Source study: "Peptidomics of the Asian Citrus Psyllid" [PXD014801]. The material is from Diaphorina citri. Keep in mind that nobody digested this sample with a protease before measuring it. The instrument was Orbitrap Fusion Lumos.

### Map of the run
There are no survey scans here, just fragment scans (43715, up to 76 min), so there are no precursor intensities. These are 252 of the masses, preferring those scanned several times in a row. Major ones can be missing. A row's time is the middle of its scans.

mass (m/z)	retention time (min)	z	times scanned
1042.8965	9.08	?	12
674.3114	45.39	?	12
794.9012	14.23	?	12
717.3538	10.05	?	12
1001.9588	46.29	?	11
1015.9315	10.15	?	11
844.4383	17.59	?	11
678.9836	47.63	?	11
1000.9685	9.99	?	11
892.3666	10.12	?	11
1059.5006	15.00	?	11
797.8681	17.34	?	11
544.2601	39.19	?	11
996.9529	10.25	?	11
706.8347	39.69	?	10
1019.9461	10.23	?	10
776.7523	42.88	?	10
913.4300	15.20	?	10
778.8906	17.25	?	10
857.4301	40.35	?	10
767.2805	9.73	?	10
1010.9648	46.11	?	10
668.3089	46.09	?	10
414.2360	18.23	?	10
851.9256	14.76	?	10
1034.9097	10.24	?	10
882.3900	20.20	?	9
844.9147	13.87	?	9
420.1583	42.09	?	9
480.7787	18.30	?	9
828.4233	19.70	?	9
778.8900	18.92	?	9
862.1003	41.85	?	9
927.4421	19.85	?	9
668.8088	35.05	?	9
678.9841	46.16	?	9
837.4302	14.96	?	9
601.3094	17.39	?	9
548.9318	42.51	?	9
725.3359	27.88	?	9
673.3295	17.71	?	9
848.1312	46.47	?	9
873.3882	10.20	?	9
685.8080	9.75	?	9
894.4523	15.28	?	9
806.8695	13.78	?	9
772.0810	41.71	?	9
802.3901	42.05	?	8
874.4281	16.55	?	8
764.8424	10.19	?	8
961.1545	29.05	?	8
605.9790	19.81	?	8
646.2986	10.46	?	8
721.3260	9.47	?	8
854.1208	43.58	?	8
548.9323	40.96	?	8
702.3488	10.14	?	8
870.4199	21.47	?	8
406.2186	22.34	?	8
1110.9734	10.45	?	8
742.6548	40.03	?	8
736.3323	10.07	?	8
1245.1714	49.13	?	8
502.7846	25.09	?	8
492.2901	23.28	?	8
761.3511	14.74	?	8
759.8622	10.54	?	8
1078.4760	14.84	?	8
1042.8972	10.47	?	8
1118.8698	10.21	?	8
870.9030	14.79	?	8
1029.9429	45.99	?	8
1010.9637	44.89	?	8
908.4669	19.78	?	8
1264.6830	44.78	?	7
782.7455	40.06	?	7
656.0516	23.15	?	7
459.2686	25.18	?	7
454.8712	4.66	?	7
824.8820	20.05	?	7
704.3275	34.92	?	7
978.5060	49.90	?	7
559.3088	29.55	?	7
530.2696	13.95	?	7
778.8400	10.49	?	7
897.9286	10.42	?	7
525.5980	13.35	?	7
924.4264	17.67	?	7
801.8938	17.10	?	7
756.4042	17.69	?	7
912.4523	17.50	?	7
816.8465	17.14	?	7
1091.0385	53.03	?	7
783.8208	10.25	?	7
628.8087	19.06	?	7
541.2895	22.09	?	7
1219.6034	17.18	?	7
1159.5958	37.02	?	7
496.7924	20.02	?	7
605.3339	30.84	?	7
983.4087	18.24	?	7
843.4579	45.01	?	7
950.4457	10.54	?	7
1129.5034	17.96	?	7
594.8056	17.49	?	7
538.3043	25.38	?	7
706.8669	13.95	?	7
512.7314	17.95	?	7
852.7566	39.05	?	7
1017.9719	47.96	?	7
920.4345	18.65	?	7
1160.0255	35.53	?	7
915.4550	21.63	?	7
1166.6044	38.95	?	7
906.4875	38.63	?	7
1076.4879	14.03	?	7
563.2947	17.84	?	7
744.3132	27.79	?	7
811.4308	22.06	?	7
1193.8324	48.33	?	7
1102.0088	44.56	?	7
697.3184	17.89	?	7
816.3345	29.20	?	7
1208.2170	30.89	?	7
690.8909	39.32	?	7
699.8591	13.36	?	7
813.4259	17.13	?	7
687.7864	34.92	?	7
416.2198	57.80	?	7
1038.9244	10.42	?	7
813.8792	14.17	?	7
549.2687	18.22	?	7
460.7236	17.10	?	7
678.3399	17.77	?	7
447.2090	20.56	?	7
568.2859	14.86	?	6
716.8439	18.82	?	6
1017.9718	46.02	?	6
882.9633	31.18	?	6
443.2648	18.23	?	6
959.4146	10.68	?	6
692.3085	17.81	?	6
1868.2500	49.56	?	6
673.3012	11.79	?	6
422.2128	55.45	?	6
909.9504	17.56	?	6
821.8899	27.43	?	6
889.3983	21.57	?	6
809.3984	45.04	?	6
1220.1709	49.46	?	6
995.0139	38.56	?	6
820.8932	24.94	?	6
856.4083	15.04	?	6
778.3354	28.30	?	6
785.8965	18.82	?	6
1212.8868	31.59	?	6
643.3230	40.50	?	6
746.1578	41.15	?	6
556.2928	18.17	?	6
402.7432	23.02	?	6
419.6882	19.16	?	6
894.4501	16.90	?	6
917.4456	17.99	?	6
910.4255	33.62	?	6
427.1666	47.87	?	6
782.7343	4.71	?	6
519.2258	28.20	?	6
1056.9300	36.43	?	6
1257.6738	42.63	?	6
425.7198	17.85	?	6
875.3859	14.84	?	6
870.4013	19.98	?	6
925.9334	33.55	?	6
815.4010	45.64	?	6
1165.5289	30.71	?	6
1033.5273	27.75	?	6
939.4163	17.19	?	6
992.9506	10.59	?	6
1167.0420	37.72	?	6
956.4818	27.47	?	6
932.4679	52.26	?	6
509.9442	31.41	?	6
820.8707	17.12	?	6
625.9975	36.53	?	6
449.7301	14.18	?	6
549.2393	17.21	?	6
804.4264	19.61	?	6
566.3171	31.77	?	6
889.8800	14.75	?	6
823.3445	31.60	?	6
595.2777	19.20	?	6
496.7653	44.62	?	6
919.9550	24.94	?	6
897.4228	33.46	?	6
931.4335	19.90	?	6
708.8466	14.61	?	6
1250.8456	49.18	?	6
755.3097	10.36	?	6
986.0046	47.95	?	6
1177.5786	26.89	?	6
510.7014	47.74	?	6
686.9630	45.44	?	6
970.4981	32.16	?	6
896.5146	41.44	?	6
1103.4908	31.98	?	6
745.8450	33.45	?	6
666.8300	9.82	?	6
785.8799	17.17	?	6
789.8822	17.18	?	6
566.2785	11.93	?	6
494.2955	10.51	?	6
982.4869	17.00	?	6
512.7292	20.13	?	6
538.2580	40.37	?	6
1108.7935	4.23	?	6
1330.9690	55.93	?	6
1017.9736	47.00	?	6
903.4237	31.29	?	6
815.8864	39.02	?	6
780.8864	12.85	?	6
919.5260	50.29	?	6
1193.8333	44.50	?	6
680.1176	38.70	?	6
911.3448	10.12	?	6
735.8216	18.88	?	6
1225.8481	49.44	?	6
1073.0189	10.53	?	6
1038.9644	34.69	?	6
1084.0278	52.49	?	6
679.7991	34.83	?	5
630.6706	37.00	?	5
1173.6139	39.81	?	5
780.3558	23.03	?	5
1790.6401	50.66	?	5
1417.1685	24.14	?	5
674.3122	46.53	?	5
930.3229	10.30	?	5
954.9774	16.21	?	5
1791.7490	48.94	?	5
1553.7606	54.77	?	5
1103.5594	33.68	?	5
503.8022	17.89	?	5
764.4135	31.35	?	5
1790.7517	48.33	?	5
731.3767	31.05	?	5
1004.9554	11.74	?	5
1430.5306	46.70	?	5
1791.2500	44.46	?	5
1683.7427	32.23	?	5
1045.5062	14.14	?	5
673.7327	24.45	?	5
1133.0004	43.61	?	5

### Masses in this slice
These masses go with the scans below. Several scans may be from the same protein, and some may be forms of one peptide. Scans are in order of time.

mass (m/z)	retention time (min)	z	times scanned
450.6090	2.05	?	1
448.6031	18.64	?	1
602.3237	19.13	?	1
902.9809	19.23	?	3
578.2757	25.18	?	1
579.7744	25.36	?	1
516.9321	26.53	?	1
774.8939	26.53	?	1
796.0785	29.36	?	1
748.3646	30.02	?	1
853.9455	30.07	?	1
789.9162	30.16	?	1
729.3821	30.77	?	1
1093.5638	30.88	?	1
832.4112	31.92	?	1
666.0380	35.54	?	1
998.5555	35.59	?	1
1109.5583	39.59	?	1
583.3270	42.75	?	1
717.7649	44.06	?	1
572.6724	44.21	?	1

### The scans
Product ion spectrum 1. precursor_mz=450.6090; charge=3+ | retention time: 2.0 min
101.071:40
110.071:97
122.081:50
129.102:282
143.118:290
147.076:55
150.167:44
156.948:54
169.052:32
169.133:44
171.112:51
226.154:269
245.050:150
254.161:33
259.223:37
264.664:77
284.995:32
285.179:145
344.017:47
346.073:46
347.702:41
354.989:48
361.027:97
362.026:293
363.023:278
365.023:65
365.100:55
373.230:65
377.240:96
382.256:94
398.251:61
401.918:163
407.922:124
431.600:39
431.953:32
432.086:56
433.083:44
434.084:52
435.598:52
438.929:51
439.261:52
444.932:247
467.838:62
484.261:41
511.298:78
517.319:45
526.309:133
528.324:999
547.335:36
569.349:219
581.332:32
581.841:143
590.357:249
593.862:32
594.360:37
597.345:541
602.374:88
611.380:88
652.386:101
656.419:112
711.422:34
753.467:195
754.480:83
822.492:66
Leading candidate: GLARQAPKPRKQ
Confidence: high
Lower-ranked matches: n/a
Source protein: Dermcidin (DCD, P81605, Homo sapiens), a common contaminant
Annotation:
528.324: y4
597.345: b6
143.118: a2
226.154: int(PK)
590.357: y10++
444.932: precursor-NH3+++
569.349: a6
753.467: y6
581.841: y10-NH3++
526.309: b5
656.419: y5
377.240: y6++
382.256: int(KPR)
602.374: b11++
511.298: y4-NH3
264.664: y4++
822.492: b8
398.251: b4
147.076: y1
171.112: b2
347.702: b7++
101.071: imm. Q
431.600: y11+++
594.360: b11-NH3++ iso1
254.161: int(PR)
593.862: b11-NH3++

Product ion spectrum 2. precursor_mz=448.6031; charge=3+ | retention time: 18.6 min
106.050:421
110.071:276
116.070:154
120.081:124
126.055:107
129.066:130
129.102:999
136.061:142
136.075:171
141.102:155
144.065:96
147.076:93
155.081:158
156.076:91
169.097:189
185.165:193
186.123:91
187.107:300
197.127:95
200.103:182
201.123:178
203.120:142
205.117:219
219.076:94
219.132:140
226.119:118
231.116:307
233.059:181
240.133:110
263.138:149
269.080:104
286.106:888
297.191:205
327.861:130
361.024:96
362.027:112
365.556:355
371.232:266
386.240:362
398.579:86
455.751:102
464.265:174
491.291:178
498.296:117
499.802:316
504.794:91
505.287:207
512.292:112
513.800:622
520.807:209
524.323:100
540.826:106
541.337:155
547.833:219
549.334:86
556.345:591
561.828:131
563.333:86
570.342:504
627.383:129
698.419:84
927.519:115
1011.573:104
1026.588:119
Leading candidate: KGKVQKEEVLVS
Confidence: high
Lower-ranked matches: n/a
Source protein: 40S ribosomal protein S14 (LOC103506688, Q0PXX5)
Annotation:
513.800: b9++
570.342: b10++
106.050: y1
187.107: y2-H2O
205.117: y2
505.287: b9-NH3++
297.191: b3-NH3
169.097: b2-NH3
464.265: b8++
541.337: b5
561.828: b10-NH3++
1026.588: b9
927.519: b8
455.751: b8-NH3++
524.323: b5-NH3
504.794: b9-H2O++
186.123: b2

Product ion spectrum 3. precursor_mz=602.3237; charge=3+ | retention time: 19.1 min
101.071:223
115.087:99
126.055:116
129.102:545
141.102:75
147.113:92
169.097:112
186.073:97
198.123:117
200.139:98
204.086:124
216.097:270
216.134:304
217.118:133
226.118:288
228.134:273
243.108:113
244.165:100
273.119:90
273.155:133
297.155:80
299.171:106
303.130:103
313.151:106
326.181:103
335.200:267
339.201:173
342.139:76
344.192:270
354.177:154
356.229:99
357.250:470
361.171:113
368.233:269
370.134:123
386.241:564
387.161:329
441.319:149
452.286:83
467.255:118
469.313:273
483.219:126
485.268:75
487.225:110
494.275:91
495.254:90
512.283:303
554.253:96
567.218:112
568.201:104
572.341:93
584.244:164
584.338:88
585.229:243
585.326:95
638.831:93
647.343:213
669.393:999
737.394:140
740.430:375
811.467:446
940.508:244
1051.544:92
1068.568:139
Leading candidate: SKQPAPQQEAAPSQPLK
Confidence: high
Lower-ranked matches: n/a
Source protein: Protein obstructor-E (LOC103506532, A0A1S3CWB5)
Annotation:
669.393: y6
129.102: y1-H2O
357.250: y3
811.467: y8
740.430: y7
216.134: b2
512.283: b5
226.118: int(QP)
344.192: b3
216.097: int(SQ)
335.200: y6++
940.508: y9
101.071: imm. Q
647.343: y12++
339.201: int(QPL)
354.177: int(PQQ)
737.394: b7
1068.568: y10
483.219: int(PQQE)
198.123: b2-H2O
169.097: int(PA)
313.151: int(PSQ)
326.181: b3-H2O
554.253: int(PQQEA)
638.831: y12-NH3++
572.341: y5
147.113: y1
1051.544: y10-NH3
494.275: b5-H2O
495.254: b5-NH3
297.155: int(QPA)
141.102: int(PA-CO)

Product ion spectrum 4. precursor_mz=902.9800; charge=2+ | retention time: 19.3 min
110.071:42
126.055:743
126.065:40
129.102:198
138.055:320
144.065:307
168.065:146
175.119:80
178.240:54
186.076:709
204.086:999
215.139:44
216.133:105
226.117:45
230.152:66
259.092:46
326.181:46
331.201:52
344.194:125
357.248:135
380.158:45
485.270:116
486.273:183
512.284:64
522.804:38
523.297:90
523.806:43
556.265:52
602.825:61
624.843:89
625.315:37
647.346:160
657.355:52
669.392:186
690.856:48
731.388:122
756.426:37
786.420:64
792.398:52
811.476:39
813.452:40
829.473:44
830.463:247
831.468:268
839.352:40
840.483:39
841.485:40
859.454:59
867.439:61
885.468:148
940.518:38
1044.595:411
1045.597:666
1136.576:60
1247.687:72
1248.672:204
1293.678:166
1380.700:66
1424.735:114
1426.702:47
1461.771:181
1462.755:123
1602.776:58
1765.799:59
The same neutral mass as scan 3, in a different charge state and at about the same time. Recurring here: that scan's b2, b3, b5, y3, y6, y8, y9 and y12++.
Leading candidate: SKQPAPQQEAAPSQPLK
Confidence: high
Lower-ranked matches: n/a
Source protein: Protein obstructor-E (LOC103506532, A0A1S3CWB5)
Annotation:
129.102: y1-H2O
669.392: y6
1461.771: y14
1293.678: y12
647.346: y12++
357.248: y3
344.194: b3
731.388: y14++
216.133: b2
512.284: b5
786.420: y15-H2O++
1136.576: b11
859.454: y16++
326.181: b3-H2O
811.476: y8
940.518: y9

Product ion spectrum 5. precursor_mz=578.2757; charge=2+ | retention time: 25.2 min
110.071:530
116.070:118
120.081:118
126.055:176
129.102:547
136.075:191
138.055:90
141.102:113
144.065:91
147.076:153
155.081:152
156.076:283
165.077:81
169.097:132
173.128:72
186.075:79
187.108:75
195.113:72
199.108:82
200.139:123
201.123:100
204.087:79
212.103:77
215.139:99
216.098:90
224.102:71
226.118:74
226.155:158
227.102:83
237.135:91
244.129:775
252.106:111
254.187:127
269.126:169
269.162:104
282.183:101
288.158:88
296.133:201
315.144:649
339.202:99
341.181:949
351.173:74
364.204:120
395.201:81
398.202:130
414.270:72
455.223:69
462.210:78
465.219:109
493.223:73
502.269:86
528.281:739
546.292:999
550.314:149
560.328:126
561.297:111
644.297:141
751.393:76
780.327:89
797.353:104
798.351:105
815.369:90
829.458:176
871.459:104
Leading candidate: NGPPSTFGGPPQ
Confidence: high
Lower-ranked matches: n/a
Source protein: Collagen alpha-1(III) chain (LOC103512163, A0A3Q0J477)
Annotation:
341.181: y3
244.129: y2
269.126: b3
147.076: y1
398.202: y4
120.081: imm. F
798.351: b9-H2O iso1
797.353: b9-H2O
815.369: b9
227.102: y2-NH3
212.103: int(GGP)
226.118: y2-H2O
455.223: y5

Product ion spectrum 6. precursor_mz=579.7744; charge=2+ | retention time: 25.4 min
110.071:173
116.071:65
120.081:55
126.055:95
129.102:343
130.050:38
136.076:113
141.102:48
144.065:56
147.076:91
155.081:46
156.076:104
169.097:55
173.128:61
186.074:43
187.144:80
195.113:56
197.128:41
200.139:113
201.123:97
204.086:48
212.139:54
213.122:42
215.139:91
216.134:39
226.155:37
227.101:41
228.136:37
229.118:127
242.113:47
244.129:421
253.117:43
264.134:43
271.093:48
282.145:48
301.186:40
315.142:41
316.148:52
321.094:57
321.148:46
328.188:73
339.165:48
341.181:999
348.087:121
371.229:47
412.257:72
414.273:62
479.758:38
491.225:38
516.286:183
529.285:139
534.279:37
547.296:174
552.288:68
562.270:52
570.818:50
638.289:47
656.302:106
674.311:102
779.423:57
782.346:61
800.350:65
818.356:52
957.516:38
Leading candidate: SGPPSTFGSPPQ
Confidence: high
Lower-ranked matches: n/a
Source protein: Collagen alpha-1(III) chain (LOC103512163, A0A3Q0J477)
Annotation:
341.181: y3
244.129: y2
656.302: b7-H2O
674.311: b7
147.076: y1
800.350: b9-H2O
120.081: imm. F
339.165: b4
282.145: int(PPS)
242.113: b3
264.134: int(PPS-H2O)
227.101: y2-NH3
130.050: y1-NH3

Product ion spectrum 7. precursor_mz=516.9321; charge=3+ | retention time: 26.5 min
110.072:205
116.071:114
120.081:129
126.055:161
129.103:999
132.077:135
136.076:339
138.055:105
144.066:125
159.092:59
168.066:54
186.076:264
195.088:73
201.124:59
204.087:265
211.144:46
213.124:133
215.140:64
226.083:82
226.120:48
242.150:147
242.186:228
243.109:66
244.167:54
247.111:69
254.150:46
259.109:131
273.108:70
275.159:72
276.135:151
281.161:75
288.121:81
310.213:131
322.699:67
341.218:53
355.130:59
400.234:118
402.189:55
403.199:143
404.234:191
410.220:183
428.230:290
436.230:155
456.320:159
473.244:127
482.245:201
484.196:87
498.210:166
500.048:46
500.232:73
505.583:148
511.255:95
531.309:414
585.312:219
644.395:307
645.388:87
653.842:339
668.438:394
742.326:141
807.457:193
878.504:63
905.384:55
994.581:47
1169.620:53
Leading candidate: NQHGSFAYLKRPM
Confidence: high
Lower-ranked matches: n/a
Source protein: Inter-alpha-trypsin inhibitor heavy chain H3-like (LOC103507072, A0A3Q0ITY8)
Annotation:
531.309: y4
653.842: y11++
136.076: imm. Y
644.395: y5
585.312: y10++
110.072: imm. H
807.457: y6
404.234: y6++
436.230: y11+++
742.326: b7
120.081: imm. F
511.255: precursor-NH3+++
226.083: b2-NH3
247.111: y2
322.699: y5++
243.109: b2
878.504: y7
905.384: b8
1169.620: y10

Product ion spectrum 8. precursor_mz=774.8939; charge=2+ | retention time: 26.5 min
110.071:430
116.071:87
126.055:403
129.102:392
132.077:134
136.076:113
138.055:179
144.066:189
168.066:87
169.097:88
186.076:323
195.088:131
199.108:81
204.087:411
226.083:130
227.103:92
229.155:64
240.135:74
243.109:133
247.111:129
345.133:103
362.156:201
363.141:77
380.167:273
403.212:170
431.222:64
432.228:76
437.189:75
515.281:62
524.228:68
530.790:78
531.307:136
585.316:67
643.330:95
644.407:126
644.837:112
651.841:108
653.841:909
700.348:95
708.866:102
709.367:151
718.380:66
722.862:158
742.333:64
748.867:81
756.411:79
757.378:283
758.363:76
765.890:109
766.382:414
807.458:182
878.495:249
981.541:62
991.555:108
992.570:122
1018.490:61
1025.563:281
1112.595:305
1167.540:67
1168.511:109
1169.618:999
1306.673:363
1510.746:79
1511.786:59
The same neutral mass as scan 7, at another charge and at about the same time. Recurring here: that scan's b7, y2, y4, y6, y7, y10, y10++ and y11++.
Leading candidate: NQHGSFAYLKRPM
Confidence: high
Lower-ranked matches: n/a
Source protein: Inter-alpha-trypsin inhibitor heavy chain H3-like (LOC103507072, A0A3Q0ITY8)
Annotation:
1169.618: y10
653.841: y11++
110.071: imm. H
766.382: precursor-NH3++
1306.673: y11
1112.595: y9
1025.563: y8
380.167: b3
878.495: y7
362.156: b3-H2O
807.458: y6
403.212: y3
709.367: y12-NH3++
531.307: y4
243.109: b2
195.088: int(HG)
226.083: b2-NH3
247.111: y2
136.076: imm. Y
644.837: y11-H2O++
765.890: precursor-H2O++
651.841: b11++
708.866: y12-H2O++
643.330: b11-NH3++
363.141: b3-NH3
437.189: b4
524.228: b5
585.316: y10++
742.333: b7
1018.490: b9

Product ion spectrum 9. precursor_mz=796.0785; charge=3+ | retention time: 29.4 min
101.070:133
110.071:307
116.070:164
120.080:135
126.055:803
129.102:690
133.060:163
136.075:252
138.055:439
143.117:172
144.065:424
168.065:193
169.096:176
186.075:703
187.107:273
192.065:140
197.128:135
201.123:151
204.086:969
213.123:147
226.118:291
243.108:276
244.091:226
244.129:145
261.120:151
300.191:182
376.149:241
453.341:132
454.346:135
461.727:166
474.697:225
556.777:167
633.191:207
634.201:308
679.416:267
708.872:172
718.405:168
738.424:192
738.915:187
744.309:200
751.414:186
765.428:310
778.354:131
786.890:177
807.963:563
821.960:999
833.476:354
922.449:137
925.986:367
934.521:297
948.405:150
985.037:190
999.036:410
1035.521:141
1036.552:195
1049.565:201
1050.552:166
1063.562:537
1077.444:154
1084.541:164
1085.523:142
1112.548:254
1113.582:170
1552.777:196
Leading candidate: SPNRPQQNIPQRLLPQEEQN
Confidence: fairly high
Lower-ranked matches: n/a
Source protein: Protein obstructor-E (LOC103506532, A0A1S3CWB5)
Annotation:
821.960: b14++
1063.562: b18++
999.036: b17++
925.986: b16-NH3++
765.428: b13++
934.521: b16++
243.108: y2-H2O
244.091: y2-NH3
744.309: y6
708.872: b12++
461.727: b8++
133.060: y1
261.120: y2
1035.521: b9
922.449: b8
101.070: imm. Q

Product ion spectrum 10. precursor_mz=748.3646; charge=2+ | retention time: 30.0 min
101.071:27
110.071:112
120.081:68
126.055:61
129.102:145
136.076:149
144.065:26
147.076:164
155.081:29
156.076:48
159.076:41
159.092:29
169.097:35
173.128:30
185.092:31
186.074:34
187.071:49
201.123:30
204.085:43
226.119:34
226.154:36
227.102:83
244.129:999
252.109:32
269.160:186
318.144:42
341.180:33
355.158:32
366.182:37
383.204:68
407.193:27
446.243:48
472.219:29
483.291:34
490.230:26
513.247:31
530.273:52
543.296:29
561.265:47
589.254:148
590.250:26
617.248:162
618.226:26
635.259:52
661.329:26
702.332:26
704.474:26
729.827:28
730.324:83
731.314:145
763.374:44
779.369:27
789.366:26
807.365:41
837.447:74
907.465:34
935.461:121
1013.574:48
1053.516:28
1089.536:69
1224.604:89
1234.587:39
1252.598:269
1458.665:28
Leading candidate: KPGYPGSTFPGYPQ
Confidence: high
Lower-ranked matches: n/a
Source protein: Collagen alpha-5(IV) chain-like (LOC103517630, A0A3Q0J9W2)
Annotation:
244.129: y2
1252.598: b12
147.076: y1
136.076: imm. Y
935.461: b9
1224.604: a12
227.102: y2-NH3
1089.536: b11
120.081: imm. F
446.243: b4
561.265: y5
318.144: int(PGY)
1234.587: b12-H2O
226.154: b2
226.119: y2-H2O
907.465: a9
543.296: b5
472.219: int(PGYPG)
155.081: int(PG)
101.071: imm. Q
407.193: y3
490.230: int(PGSTF)

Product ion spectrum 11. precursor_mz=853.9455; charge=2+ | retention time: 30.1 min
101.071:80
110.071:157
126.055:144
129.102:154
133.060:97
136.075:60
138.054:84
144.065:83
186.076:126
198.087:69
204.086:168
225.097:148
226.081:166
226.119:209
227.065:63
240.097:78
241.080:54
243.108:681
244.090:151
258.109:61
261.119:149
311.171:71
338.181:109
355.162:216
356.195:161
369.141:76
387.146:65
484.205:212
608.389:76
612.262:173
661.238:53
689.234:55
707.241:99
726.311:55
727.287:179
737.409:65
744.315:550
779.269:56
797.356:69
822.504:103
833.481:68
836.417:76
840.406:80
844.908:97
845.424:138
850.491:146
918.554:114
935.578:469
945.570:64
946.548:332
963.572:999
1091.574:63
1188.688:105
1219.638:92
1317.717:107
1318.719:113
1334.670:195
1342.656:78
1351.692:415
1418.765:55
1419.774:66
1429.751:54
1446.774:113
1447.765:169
Against scan 9, this peptide measures about 679.34 Da lighter. The peaks in common include scan 9's y1, y2 and y6. Moved by the same mass: that scan's b8 to 243.108 (b2 here).
Leading candidate: QNIPQRLLPQEEQN
Confidence: high
Lower-ranked matches: n/a
Source protein: Protein obstructor-E (LOC103506532, A0A1S3CWB5)
Annotation:
963.572: b8
243.108: b2
744.315: y6
935.578: a8
1351.692: y11
946.548: b8-NH3
355.162: int(PQE)
484.205: int(PQEE)
226.119: int(PQ)
1334.670: y11-NH3
727.287: y6-NH3
612.262: int(PQEEQ)
1447.765: y12-NH3
226.081: b2-NH3
356.195: b3
244.090: y2-NH3
261.119: y2
225.097: b2-H2O
850.491: b7
845.424: precursor-NH3++
1318.719: b11 iso1
1446.774: b12
338.181: b3-H2O
1317.717: b11
1188.688: b10
133.060: y1
101.071: a1
240.097: int(QE-H2O)
608.389: int(PQRLL)
1419.774: a12 iso1
737.409: b6
945.570: b8-H2O
258.109: int(QE)
726.311: y6-H2O
1418.765: a12
1429.751: b12-NH3

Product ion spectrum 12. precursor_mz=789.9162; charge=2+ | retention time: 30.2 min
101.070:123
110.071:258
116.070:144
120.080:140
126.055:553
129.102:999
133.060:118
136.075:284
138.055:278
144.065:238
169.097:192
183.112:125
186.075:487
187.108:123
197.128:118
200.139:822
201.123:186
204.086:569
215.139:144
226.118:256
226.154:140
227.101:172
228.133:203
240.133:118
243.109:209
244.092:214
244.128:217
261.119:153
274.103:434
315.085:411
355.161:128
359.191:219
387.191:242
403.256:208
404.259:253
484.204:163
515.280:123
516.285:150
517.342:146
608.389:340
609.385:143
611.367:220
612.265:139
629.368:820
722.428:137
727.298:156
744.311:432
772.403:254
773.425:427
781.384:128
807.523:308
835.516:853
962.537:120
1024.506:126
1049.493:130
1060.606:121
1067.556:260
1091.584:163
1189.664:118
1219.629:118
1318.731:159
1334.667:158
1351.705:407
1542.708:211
Against scan 11, the neutral mass is about 128.06 Da lighter. Recurring here: scan 11's y1, y2, y6 and y11. Shifted by that mass: scan 11's b3 to 228.133 (b2 here), b7 to 722.428 (b6 here), b8 to 835.516 (b7 here), b10 to 1060.606 (b9 here), b11 to 1189.664 (b10 here).
Leading candidate: NIPQRLLPQEEQN
Confidence: high
Lower-ranked matches: n/a
Source protein: Protein obstructor-E (LOC103506532, A0A1S3CWB5)
Annotation:
835.516: b7
200.139: a2
744.311: y6
1351.705: y11
608.389: int(PQRLL)
244.092: y2-NH3
243.109: y2-H2O
228.133: b2
484.204: int(PQEE)
1334.667: y11-NH3
727.298: y6-NH3
261.119: y2
722.428: b6
355.161: int(PQE)
101.070: imm. Q
1060.606: b9
133.060: y1
1189.664: b10

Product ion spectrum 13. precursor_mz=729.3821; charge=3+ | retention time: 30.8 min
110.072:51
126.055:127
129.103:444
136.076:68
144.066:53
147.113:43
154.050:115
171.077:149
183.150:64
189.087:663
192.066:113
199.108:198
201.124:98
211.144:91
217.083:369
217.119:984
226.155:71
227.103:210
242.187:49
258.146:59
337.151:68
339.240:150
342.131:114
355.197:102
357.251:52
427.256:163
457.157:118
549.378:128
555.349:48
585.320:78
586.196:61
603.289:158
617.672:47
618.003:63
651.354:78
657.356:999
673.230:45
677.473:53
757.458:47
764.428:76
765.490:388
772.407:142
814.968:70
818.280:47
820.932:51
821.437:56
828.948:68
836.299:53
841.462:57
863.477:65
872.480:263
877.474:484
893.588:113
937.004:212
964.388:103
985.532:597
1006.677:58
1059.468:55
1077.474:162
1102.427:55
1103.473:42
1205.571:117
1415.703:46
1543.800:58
Leading candidate: SEPEDDESYKLKPLKPLPT
Confidence: high
Lower-ranked matches: n/a
Source protein: Titin (LOC103518851, A0A3Q0JD23)
Annotation:
657.356: y17+++
217.119: y2
189.087: a2
985.532: y17++
765.490: y7
217.083: b2
872.480: y15++
937.004: y16++
227.103: int(EP)
199.108: y2-H2O
427.256: y4
339.240: int(LKP)
549.378: int(PLKPL)
457.157: int(PEDD)
342.131: int(PED)
893.588: y8
211.144: int(PL)
226.155: int(KP)
814.968: y14++
136.076: imm. Y
863.477: y15-H2O++
183.150: int(PL-CO)
1006.677: y9
242.187: int(KL)
555.349: y5
757.458: y13++
673.230: b6

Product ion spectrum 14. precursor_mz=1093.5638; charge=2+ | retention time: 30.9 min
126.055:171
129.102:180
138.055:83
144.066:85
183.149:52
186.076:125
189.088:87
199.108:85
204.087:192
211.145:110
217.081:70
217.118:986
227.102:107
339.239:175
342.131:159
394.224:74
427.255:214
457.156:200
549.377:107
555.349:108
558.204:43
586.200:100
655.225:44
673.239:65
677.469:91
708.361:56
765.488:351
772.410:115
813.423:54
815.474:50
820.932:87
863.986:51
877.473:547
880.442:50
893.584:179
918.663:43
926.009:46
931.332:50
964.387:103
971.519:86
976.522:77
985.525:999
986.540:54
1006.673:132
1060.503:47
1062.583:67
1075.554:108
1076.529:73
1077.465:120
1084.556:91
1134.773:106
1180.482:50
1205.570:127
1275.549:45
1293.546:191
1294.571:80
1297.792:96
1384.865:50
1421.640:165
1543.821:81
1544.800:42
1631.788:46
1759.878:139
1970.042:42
The same neutral mass as scan 13, in a different charge state and at about the same time. Shared peaks include scan 13's b2, b6, y2, y4, y5, y7, y8 and y9.
Leading candidate: SEPEDDESYKLKPLKPLPT
Confidence: high
Lower-ranked matches: n/a
Source protein: Titin (LOC103518851, A0A3Q0JD23)
Annotation:
985.525: b17++
217.118: y2
765.488: y7
427.255: y4
457.156: int(PEDD)
1293.546: b11
893.584: y8
339.239: int(LKP)
1421.640: b12
342.131: int(PED)
1759.878: b15
1006.673: y9
211.145: int(PL)
555.349: y5
549.377: int(PLKPL)
227.102: int(EP)
1134.773: y10
586.200: int(PEDDE)
1084.556: precursor-H2O++
189.088: a2
199.108: y2-H2O
976.522: b17-H2O++
217.081: b2
673.239: b6
183.149: int(PL-CO)
880.442: b15++
1384.865: y12
1180.482: b10
1631.788: b14
1275.549: b11-H2O
655.225: b6-H2O
558.204: b5
1970.042: b17

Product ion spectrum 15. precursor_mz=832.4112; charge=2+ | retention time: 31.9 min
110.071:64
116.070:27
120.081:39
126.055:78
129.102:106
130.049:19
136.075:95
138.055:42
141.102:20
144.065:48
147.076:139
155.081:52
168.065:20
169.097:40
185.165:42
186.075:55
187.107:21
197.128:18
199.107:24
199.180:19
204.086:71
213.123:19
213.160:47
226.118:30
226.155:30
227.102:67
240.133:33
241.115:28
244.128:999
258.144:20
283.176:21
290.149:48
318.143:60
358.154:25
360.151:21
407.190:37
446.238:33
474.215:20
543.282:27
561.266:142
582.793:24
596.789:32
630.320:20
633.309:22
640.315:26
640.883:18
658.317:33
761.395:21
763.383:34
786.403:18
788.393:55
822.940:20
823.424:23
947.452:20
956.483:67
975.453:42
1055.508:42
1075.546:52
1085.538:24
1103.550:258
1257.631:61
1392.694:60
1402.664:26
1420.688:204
Leading candidate: KPGYPGSTPAFPGYPQ
Confidence: high
Lower-ranked matches: n/a
Source protein: Collagen alpha-5(IV) chain-like (LOC103517630, A0A3Q0J9W2)
Annotation:
244.128: y2
1103.550: b11
1420.688: b14
561.266: y5
147.076: y1
136.075: imm. Y
956.483: b10
227.102: y2-NH3
1257.631: b13
318.143: int(PGY)
1392.694: a14
788.393: b8
155.081: int(PG)
169.097: int(PA)
120.081: imm. F
407.190: y3
446.238: b4
226.118: y2-H2O
226.155: b2
1402.664: b14-H2O
1085.538: b11-H2O
199.107: int(TP)
283.176: b3
141.102: int(PA-CO)
130.049: y1-NH3

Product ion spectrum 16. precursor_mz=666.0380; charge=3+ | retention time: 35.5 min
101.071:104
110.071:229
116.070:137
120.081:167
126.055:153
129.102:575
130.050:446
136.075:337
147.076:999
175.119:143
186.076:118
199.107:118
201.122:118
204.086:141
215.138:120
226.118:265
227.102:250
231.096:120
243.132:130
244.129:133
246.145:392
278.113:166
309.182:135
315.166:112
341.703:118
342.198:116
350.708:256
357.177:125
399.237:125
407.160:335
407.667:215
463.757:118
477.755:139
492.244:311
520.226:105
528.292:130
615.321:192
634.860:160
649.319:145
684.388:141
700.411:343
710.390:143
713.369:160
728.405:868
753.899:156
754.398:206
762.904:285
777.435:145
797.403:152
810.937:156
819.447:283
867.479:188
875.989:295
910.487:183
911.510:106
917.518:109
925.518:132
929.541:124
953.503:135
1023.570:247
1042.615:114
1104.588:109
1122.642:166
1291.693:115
Leading candidate: QRKDSIPEIDDKVILVQ
Confidence: high
Lower-ranked matches: n/a
Source protein: Collagen alpha-5(IV) chain-like (LOC103517630, A0A3Q0J9W2)
Annotation:
147.076: y1
728.405: b6
130.050: y1-NH3
246.145: y2
700.411: a6
875.989: b15++
762.904: b13++
819.447: b14++
227.102: int(PE)
754.398: b13-NH3++
615.321: b5
867.479: b15-NH3++
713.369: b12++
634.860: y11++
753.899: b13-H2O++
810.937: b14-NH3++
649.319: b11++
710.390: b6-H2O
477.755: b8++
244.129: int(KD)
925.518: b16++
243.132: int(EI)
528.292: b4
215.138: int(EI-CO)
201.122: int(SI)
199.107: int(PE-CO)
1042.615: y9
101.071: a1

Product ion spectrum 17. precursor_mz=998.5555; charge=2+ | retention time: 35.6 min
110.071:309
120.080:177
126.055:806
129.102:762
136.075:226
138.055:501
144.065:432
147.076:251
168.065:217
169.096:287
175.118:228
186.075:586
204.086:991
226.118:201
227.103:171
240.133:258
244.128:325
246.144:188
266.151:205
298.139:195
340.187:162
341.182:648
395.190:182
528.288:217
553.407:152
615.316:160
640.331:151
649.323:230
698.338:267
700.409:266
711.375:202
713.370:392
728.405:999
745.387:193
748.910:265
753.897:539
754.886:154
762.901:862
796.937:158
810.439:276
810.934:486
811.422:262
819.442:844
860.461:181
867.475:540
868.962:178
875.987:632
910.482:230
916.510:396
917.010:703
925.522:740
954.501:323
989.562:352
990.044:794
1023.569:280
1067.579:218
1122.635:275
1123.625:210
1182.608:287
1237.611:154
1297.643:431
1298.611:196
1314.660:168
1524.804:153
The same neutral mass as scan 16, in a different charge state and at about the same time. Recurring here: scan 16's b11++, b12++, b13++, b14++, b15++, b16++, y1 and y2.
Leading candidate: QRKDSIPEIDDKVILVQ
Confidence: high
Lower-ranked matches: n/a
Source protein: Collagen alpha-5(IV) chain-like (LOC103517630, A0A3Q0J9W2)
Annotation:
728.405: b6
762.901: b13++
819.442: b14++
990.044: precursor-NH3++
925.522: b16++
917.010: b16-NH3++
875.987: b15++
867.475: b15-NH3++
753.897: b13-H2O++
810.934: b14-NH3++
1297.643: b11
916.510: b16-H2O++
713.370: b12++
244.128: int(KD)
954.501: b8
1182.608: b10
810.439: b14-H2O++
698.338: int(PEIDDK)
700.409: a6
147.076: y1
649.323: b11++
1067.579: b9
528.288: b4
711.375: b6-NH3
246.144: y2
227.103: int(PE)
340.187: int(IPE)
615.316: b5
1524.804: b13

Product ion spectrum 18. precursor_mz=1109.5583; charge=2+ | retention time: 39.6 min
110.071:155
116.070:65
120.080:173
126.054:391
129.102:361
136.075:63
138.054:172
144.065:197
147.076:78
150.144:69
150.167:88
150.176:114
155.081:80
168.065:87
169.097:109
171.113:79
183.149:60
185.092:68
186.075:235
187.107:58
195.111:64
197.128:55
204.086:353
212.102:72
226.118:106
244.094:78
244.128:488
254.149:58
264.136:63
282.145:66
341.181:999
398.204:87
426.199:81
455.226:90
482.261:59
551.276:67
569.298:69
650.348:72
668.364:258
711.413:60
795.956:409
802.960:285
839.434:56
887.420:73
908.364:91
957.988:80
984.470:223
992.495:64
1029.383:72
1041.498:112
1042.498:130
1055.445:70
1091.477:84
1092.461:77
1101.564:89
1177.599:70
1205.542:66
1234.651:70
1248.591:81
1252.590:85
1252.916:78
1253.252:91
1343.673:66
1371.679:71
Relative to scan 5, the neutral mass is about 1062.57 Da heavier. Recurring here: scan 5's y1, y2, y3, y4 and y5.
Leading candidate: SPPSSLVGPLQNGPPSTFGGPPQ
Confidence: high
Lower-ranked matches: n/a
Source protein: Collagen alpha-1(III) chain (LOC103512163, A0A3Q0J477)
Annotation:
341.181: y3
244.128: y2
668.364: b7
984.470: y10
120.080: imm. F
1042.498: y11 iso1
1041.498: y11
226.118: y2-H2O
455.226: y5
398.204: y4
147.076: y1
887.420: y9
212.102: int(GGP)
650.348: b7-H2O
1177.599: b12
1234.651: b13
569.298: b6
185.092: b2
551.276: b6-H2O
282.145: b3
264.136: b3-H2O
482.261: int(PPSSL)
254.149: a3

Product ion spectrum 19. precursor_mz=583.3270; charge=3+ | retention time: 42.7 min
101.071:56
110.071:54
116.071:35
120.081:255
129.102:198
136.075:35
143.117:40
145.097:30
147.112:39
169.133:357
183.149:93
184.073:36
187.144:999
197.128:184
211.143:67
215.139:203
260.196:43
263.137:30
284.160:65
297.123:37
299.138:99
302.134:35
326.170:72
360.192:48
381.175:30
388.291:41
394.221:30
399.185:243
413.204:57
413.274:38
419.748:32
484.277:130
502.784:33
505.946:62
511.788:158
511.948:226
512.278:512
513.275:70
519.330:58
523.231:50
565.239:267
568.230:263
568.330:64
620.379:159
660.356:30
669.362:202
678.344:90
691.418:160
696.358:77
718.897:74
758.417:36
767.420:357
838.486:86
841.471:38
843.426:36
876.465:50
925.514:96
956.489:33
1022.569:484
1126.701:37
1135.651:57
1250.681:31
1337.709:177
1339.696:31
Leading candidate: TIPVSDLPSFATMKLK
Confidence: high
Lower-ranked matches: n/a
Source protein: Titin (LOC103518851, A0A3Q0JD23)
Annotation:
187.144: a2
1022.569: y9
767.420: y14++
120.081: imm. F
399.185: int(PVSD)
511.948: y14+++
215.139: b2
669.362: y12++
129.102: y1-H2O
197.128: b2-H2O
1337.709: y12
691.418: y6
620.379: y5
511.788: y9++
925.514: y8
183.149: int(IP-CO)
838.486: y7
718.897: y13++
326.170: int(DLP)
211.143: int(IP)
284.160: int(PVS)
568.330: y10++
519.330: y4
413.204: int(SDLP)
1135.651: y10
260.196: y2
388.291: y3
147.112: y1
758.417: y14-H2O++
302.134: int(VSD)
502.784: y9-H2O++
419.748: y7++
1250.681: y11
660.356: y12-H2O++

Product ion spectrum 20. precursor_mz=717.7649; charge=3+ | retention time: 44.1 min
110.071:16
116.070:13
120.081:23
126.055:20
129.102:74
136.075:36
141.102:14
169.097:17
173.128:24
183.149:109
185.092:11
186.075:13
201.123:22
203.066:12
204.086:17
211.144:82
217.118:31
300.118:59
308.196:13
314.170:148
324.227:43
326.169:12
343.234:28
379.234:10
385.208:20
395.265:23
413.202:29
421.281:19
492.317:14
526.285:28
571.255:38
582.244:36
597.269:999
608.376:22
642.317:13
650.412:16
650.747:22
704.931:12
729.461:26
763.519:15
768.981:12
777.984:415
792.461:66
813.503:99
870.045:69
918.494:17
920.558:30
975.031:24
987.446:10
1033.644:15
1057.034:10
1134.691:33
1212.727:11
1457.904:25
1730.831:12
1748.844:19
Leading candidate: SDPILAPPLITIKPSPPAPVK
Confidence: high
Lower-ranked matches: n/a
Source protein: Eukaryotic translation initiation factor 4 gamma 2 (LOC103515146, A0A3Q0J5N4)
Annotation:
777.984: y15++
813.503: y16++
129.102: y1-H2O
870.045: y17++
792.461: y8
300.118: b3
324.227: int(PIL)
1134.691: y11
920.558: y9
413.202: b4
343.234: y3
526.285: b5
729.461: y14++
1457.904: y14
395.265: int(PILA)
608.376: y6
650.747: y19+++ iso1
385.208: a4
421.281: int(PPLI)
650.412: y19+++
1033.644: y10
492.317: int(PILAP)
308.196: int(PPL)
768.981: y15-H2O++
203.066: b2
326.169: int(DPI)
379.234: int(LAPP)

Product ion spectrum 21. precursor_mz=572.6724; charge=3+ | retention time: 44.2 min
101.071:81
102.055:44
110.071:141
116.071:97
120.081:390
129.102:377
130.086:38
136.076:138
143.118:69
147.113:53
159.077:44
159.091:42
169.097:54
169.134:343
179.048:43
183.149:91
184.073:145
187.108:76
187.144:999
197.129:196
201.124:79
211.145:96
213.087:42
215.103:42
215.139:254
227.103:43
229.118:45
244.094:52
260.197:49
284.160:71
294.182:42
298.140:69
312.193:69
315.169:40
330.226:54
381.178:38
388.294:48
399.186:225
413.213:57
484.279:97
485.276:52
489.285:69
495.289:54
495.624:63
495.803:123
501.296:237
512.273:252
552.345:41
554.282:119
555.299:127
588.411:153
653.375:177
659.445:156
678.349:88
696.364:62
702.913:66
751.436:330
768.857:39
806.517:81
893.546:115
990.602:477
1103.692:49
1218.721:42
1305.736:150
Leading candidate: TIPVSDLPSFASLKLK
Confidence: high
Lower-ranked matches: n/a
Source protein: Titin (LOC103518851, A0A3Q0JD23)
Annotation:
187.144: a2
990.602: y9
120.081: imm. F
129.102: y1-H2O
751.436: y14++
215.139: b2
512.273: int(PVSDL)
501.296: y14+++
399.186: int(PVSD)
197.129: b2-H2O
653.375: y12++
659.445: y6
588.411: y5
1305.736: y12
495.803: y9++
893.546: y8
211.145: int(IP)
183.149: int(IP-CO)
806.517: y7
201.124: int(SL)
187.108: int(VS)
284.160: int(PVS)
312.193: b3
702.913: y13++
330.226: y6++
169.097: int(VS-H2O)
147.113: y1
260.197: y2
1103.692: y10
388.294: y3
229.118: int(DL)
159.077: int(AS)
1218.721: y11
294.182: b3-H2O
552.345: y10++
130.086: y1-NH3

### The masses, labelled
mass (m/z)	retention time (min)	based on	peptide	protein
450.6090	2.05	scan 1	GLARQAPKPRKQ	DCD of Homo sapiens, a contaminant
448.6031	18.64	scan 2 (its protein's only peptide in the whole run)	KGKVQKEEVLVS	40S ribosomal protein S14 (Q0PXX5) (rests on one peptide)
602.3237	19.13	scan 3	SKQPAPQQEAAPSQPLK	Protein obstructor-E (A0A1S3CWB5)
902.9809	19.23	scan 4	SKQPAPQQEAAPSQPLK	Protein obstructor-E (A0A1S3CWB5)
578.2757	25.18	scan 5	NGPPSTFGGPPQ	Collagen alpha-1(III) chain (A0A3Q0J477)
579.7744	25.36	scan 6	SGPPSTFGSPPQ	Collagen alpha-1(III) chain (A0A3Q0J477)
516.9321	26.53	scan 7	NQHGSFAYLKRPM	Inter-alpha-trypsin inhibitor heavy chain H3-like (A0A3Q0ITY8)
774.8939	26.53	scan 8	NQHGSFAYLKRPM	Inter-alpha-trypsin inhibitor heavy chain H3-like (A0A3Q0ITY8)
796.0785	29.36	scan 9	SPNRPQQNIPQRLLPQEEQN	Protein obstructor-E (A0A1S3CWB5)
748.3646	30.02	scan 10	KPGYPGSTFPGYPQ	Collagen alpha-5(IV) chain-like (A0A3Q0J9W2)
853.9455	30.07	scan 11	QNIPQRLLPQEEQN	Protein obstructor-E (A0A1S3CWB5)
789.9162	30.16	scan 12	NIPQRLLPQEEQN	Protein obstructor-E (A0A1S3CWB5)
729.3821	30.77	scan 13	SEPEDDESYKLKPLKPLPT	Titin (A0A3Q0JD23)
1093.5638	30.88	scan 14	SEPEDDESYKLKPLKPLPT	Titin (A0A3Q0JD23)
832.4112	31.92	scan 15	KPGYPGSTPAFPGYPQ	Collagen alpha-5(IV) chain-like (A0A3Q0J9W2)
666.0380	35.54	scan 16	QRKDSIPEIDDKVILVQ	Collagen alpha-5(IV) chain-like (A0A3Q0J9W2)
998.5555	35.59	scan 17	QRKDSIPEIDDKVILVQ	Collagen alpha-5(IV) chain-like (A0A3Q0J9W2)
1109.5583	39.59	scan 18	SPPSSLVGPLQNGPPSTFGGPPQ	Collagen alpha-1(III) chain (A0A3Q0J477)
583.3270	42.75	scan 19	TIPVSDLPSFATMKLK	Titin (A0A3Q0JD23)
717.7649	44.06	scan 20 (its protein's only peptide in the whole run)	SDPILAPPLITIKPSPPAPVK	Eukaryotic translation initiation factor 4 gamma 2 (A0A3Q0J5N4) (rests on one peptide)
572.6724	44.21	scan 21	TIPVSDLPSFASLKLK	Titin (A0A3Q0JD23)

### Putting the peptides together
- Scans 3, 4, 9, 11 and 12: 4 peptides of Protein obstructor-E (LOC103506532, A0A1S3CWB5). These scans cover residues 256-272 and 282-301 of its 301 residues.
- Scans 5, 6 and 18: 3 peptides of Collagen alpha-1(III) chain (LOC103512163, A0A3Q0J477). These scans cover residues 714-736 and 780-791 of its 1865 residues.
- Scans 10, 15, 16 and 17: 3 peptides of Collagen alpha-5(IV) chain-like (LOC103517630, A0A3Q0J9W2). These scans cover residues 9-24, 743-759 and 799-812 of its 858 residues.
- Scans 13, 14, 19 and 21: 3 peptides of Titin (LOC103518851, A0A3Q0JD23). These scans cover residues 2942-2960, 3230-3245 and 3701-3716 of its 9015 residues.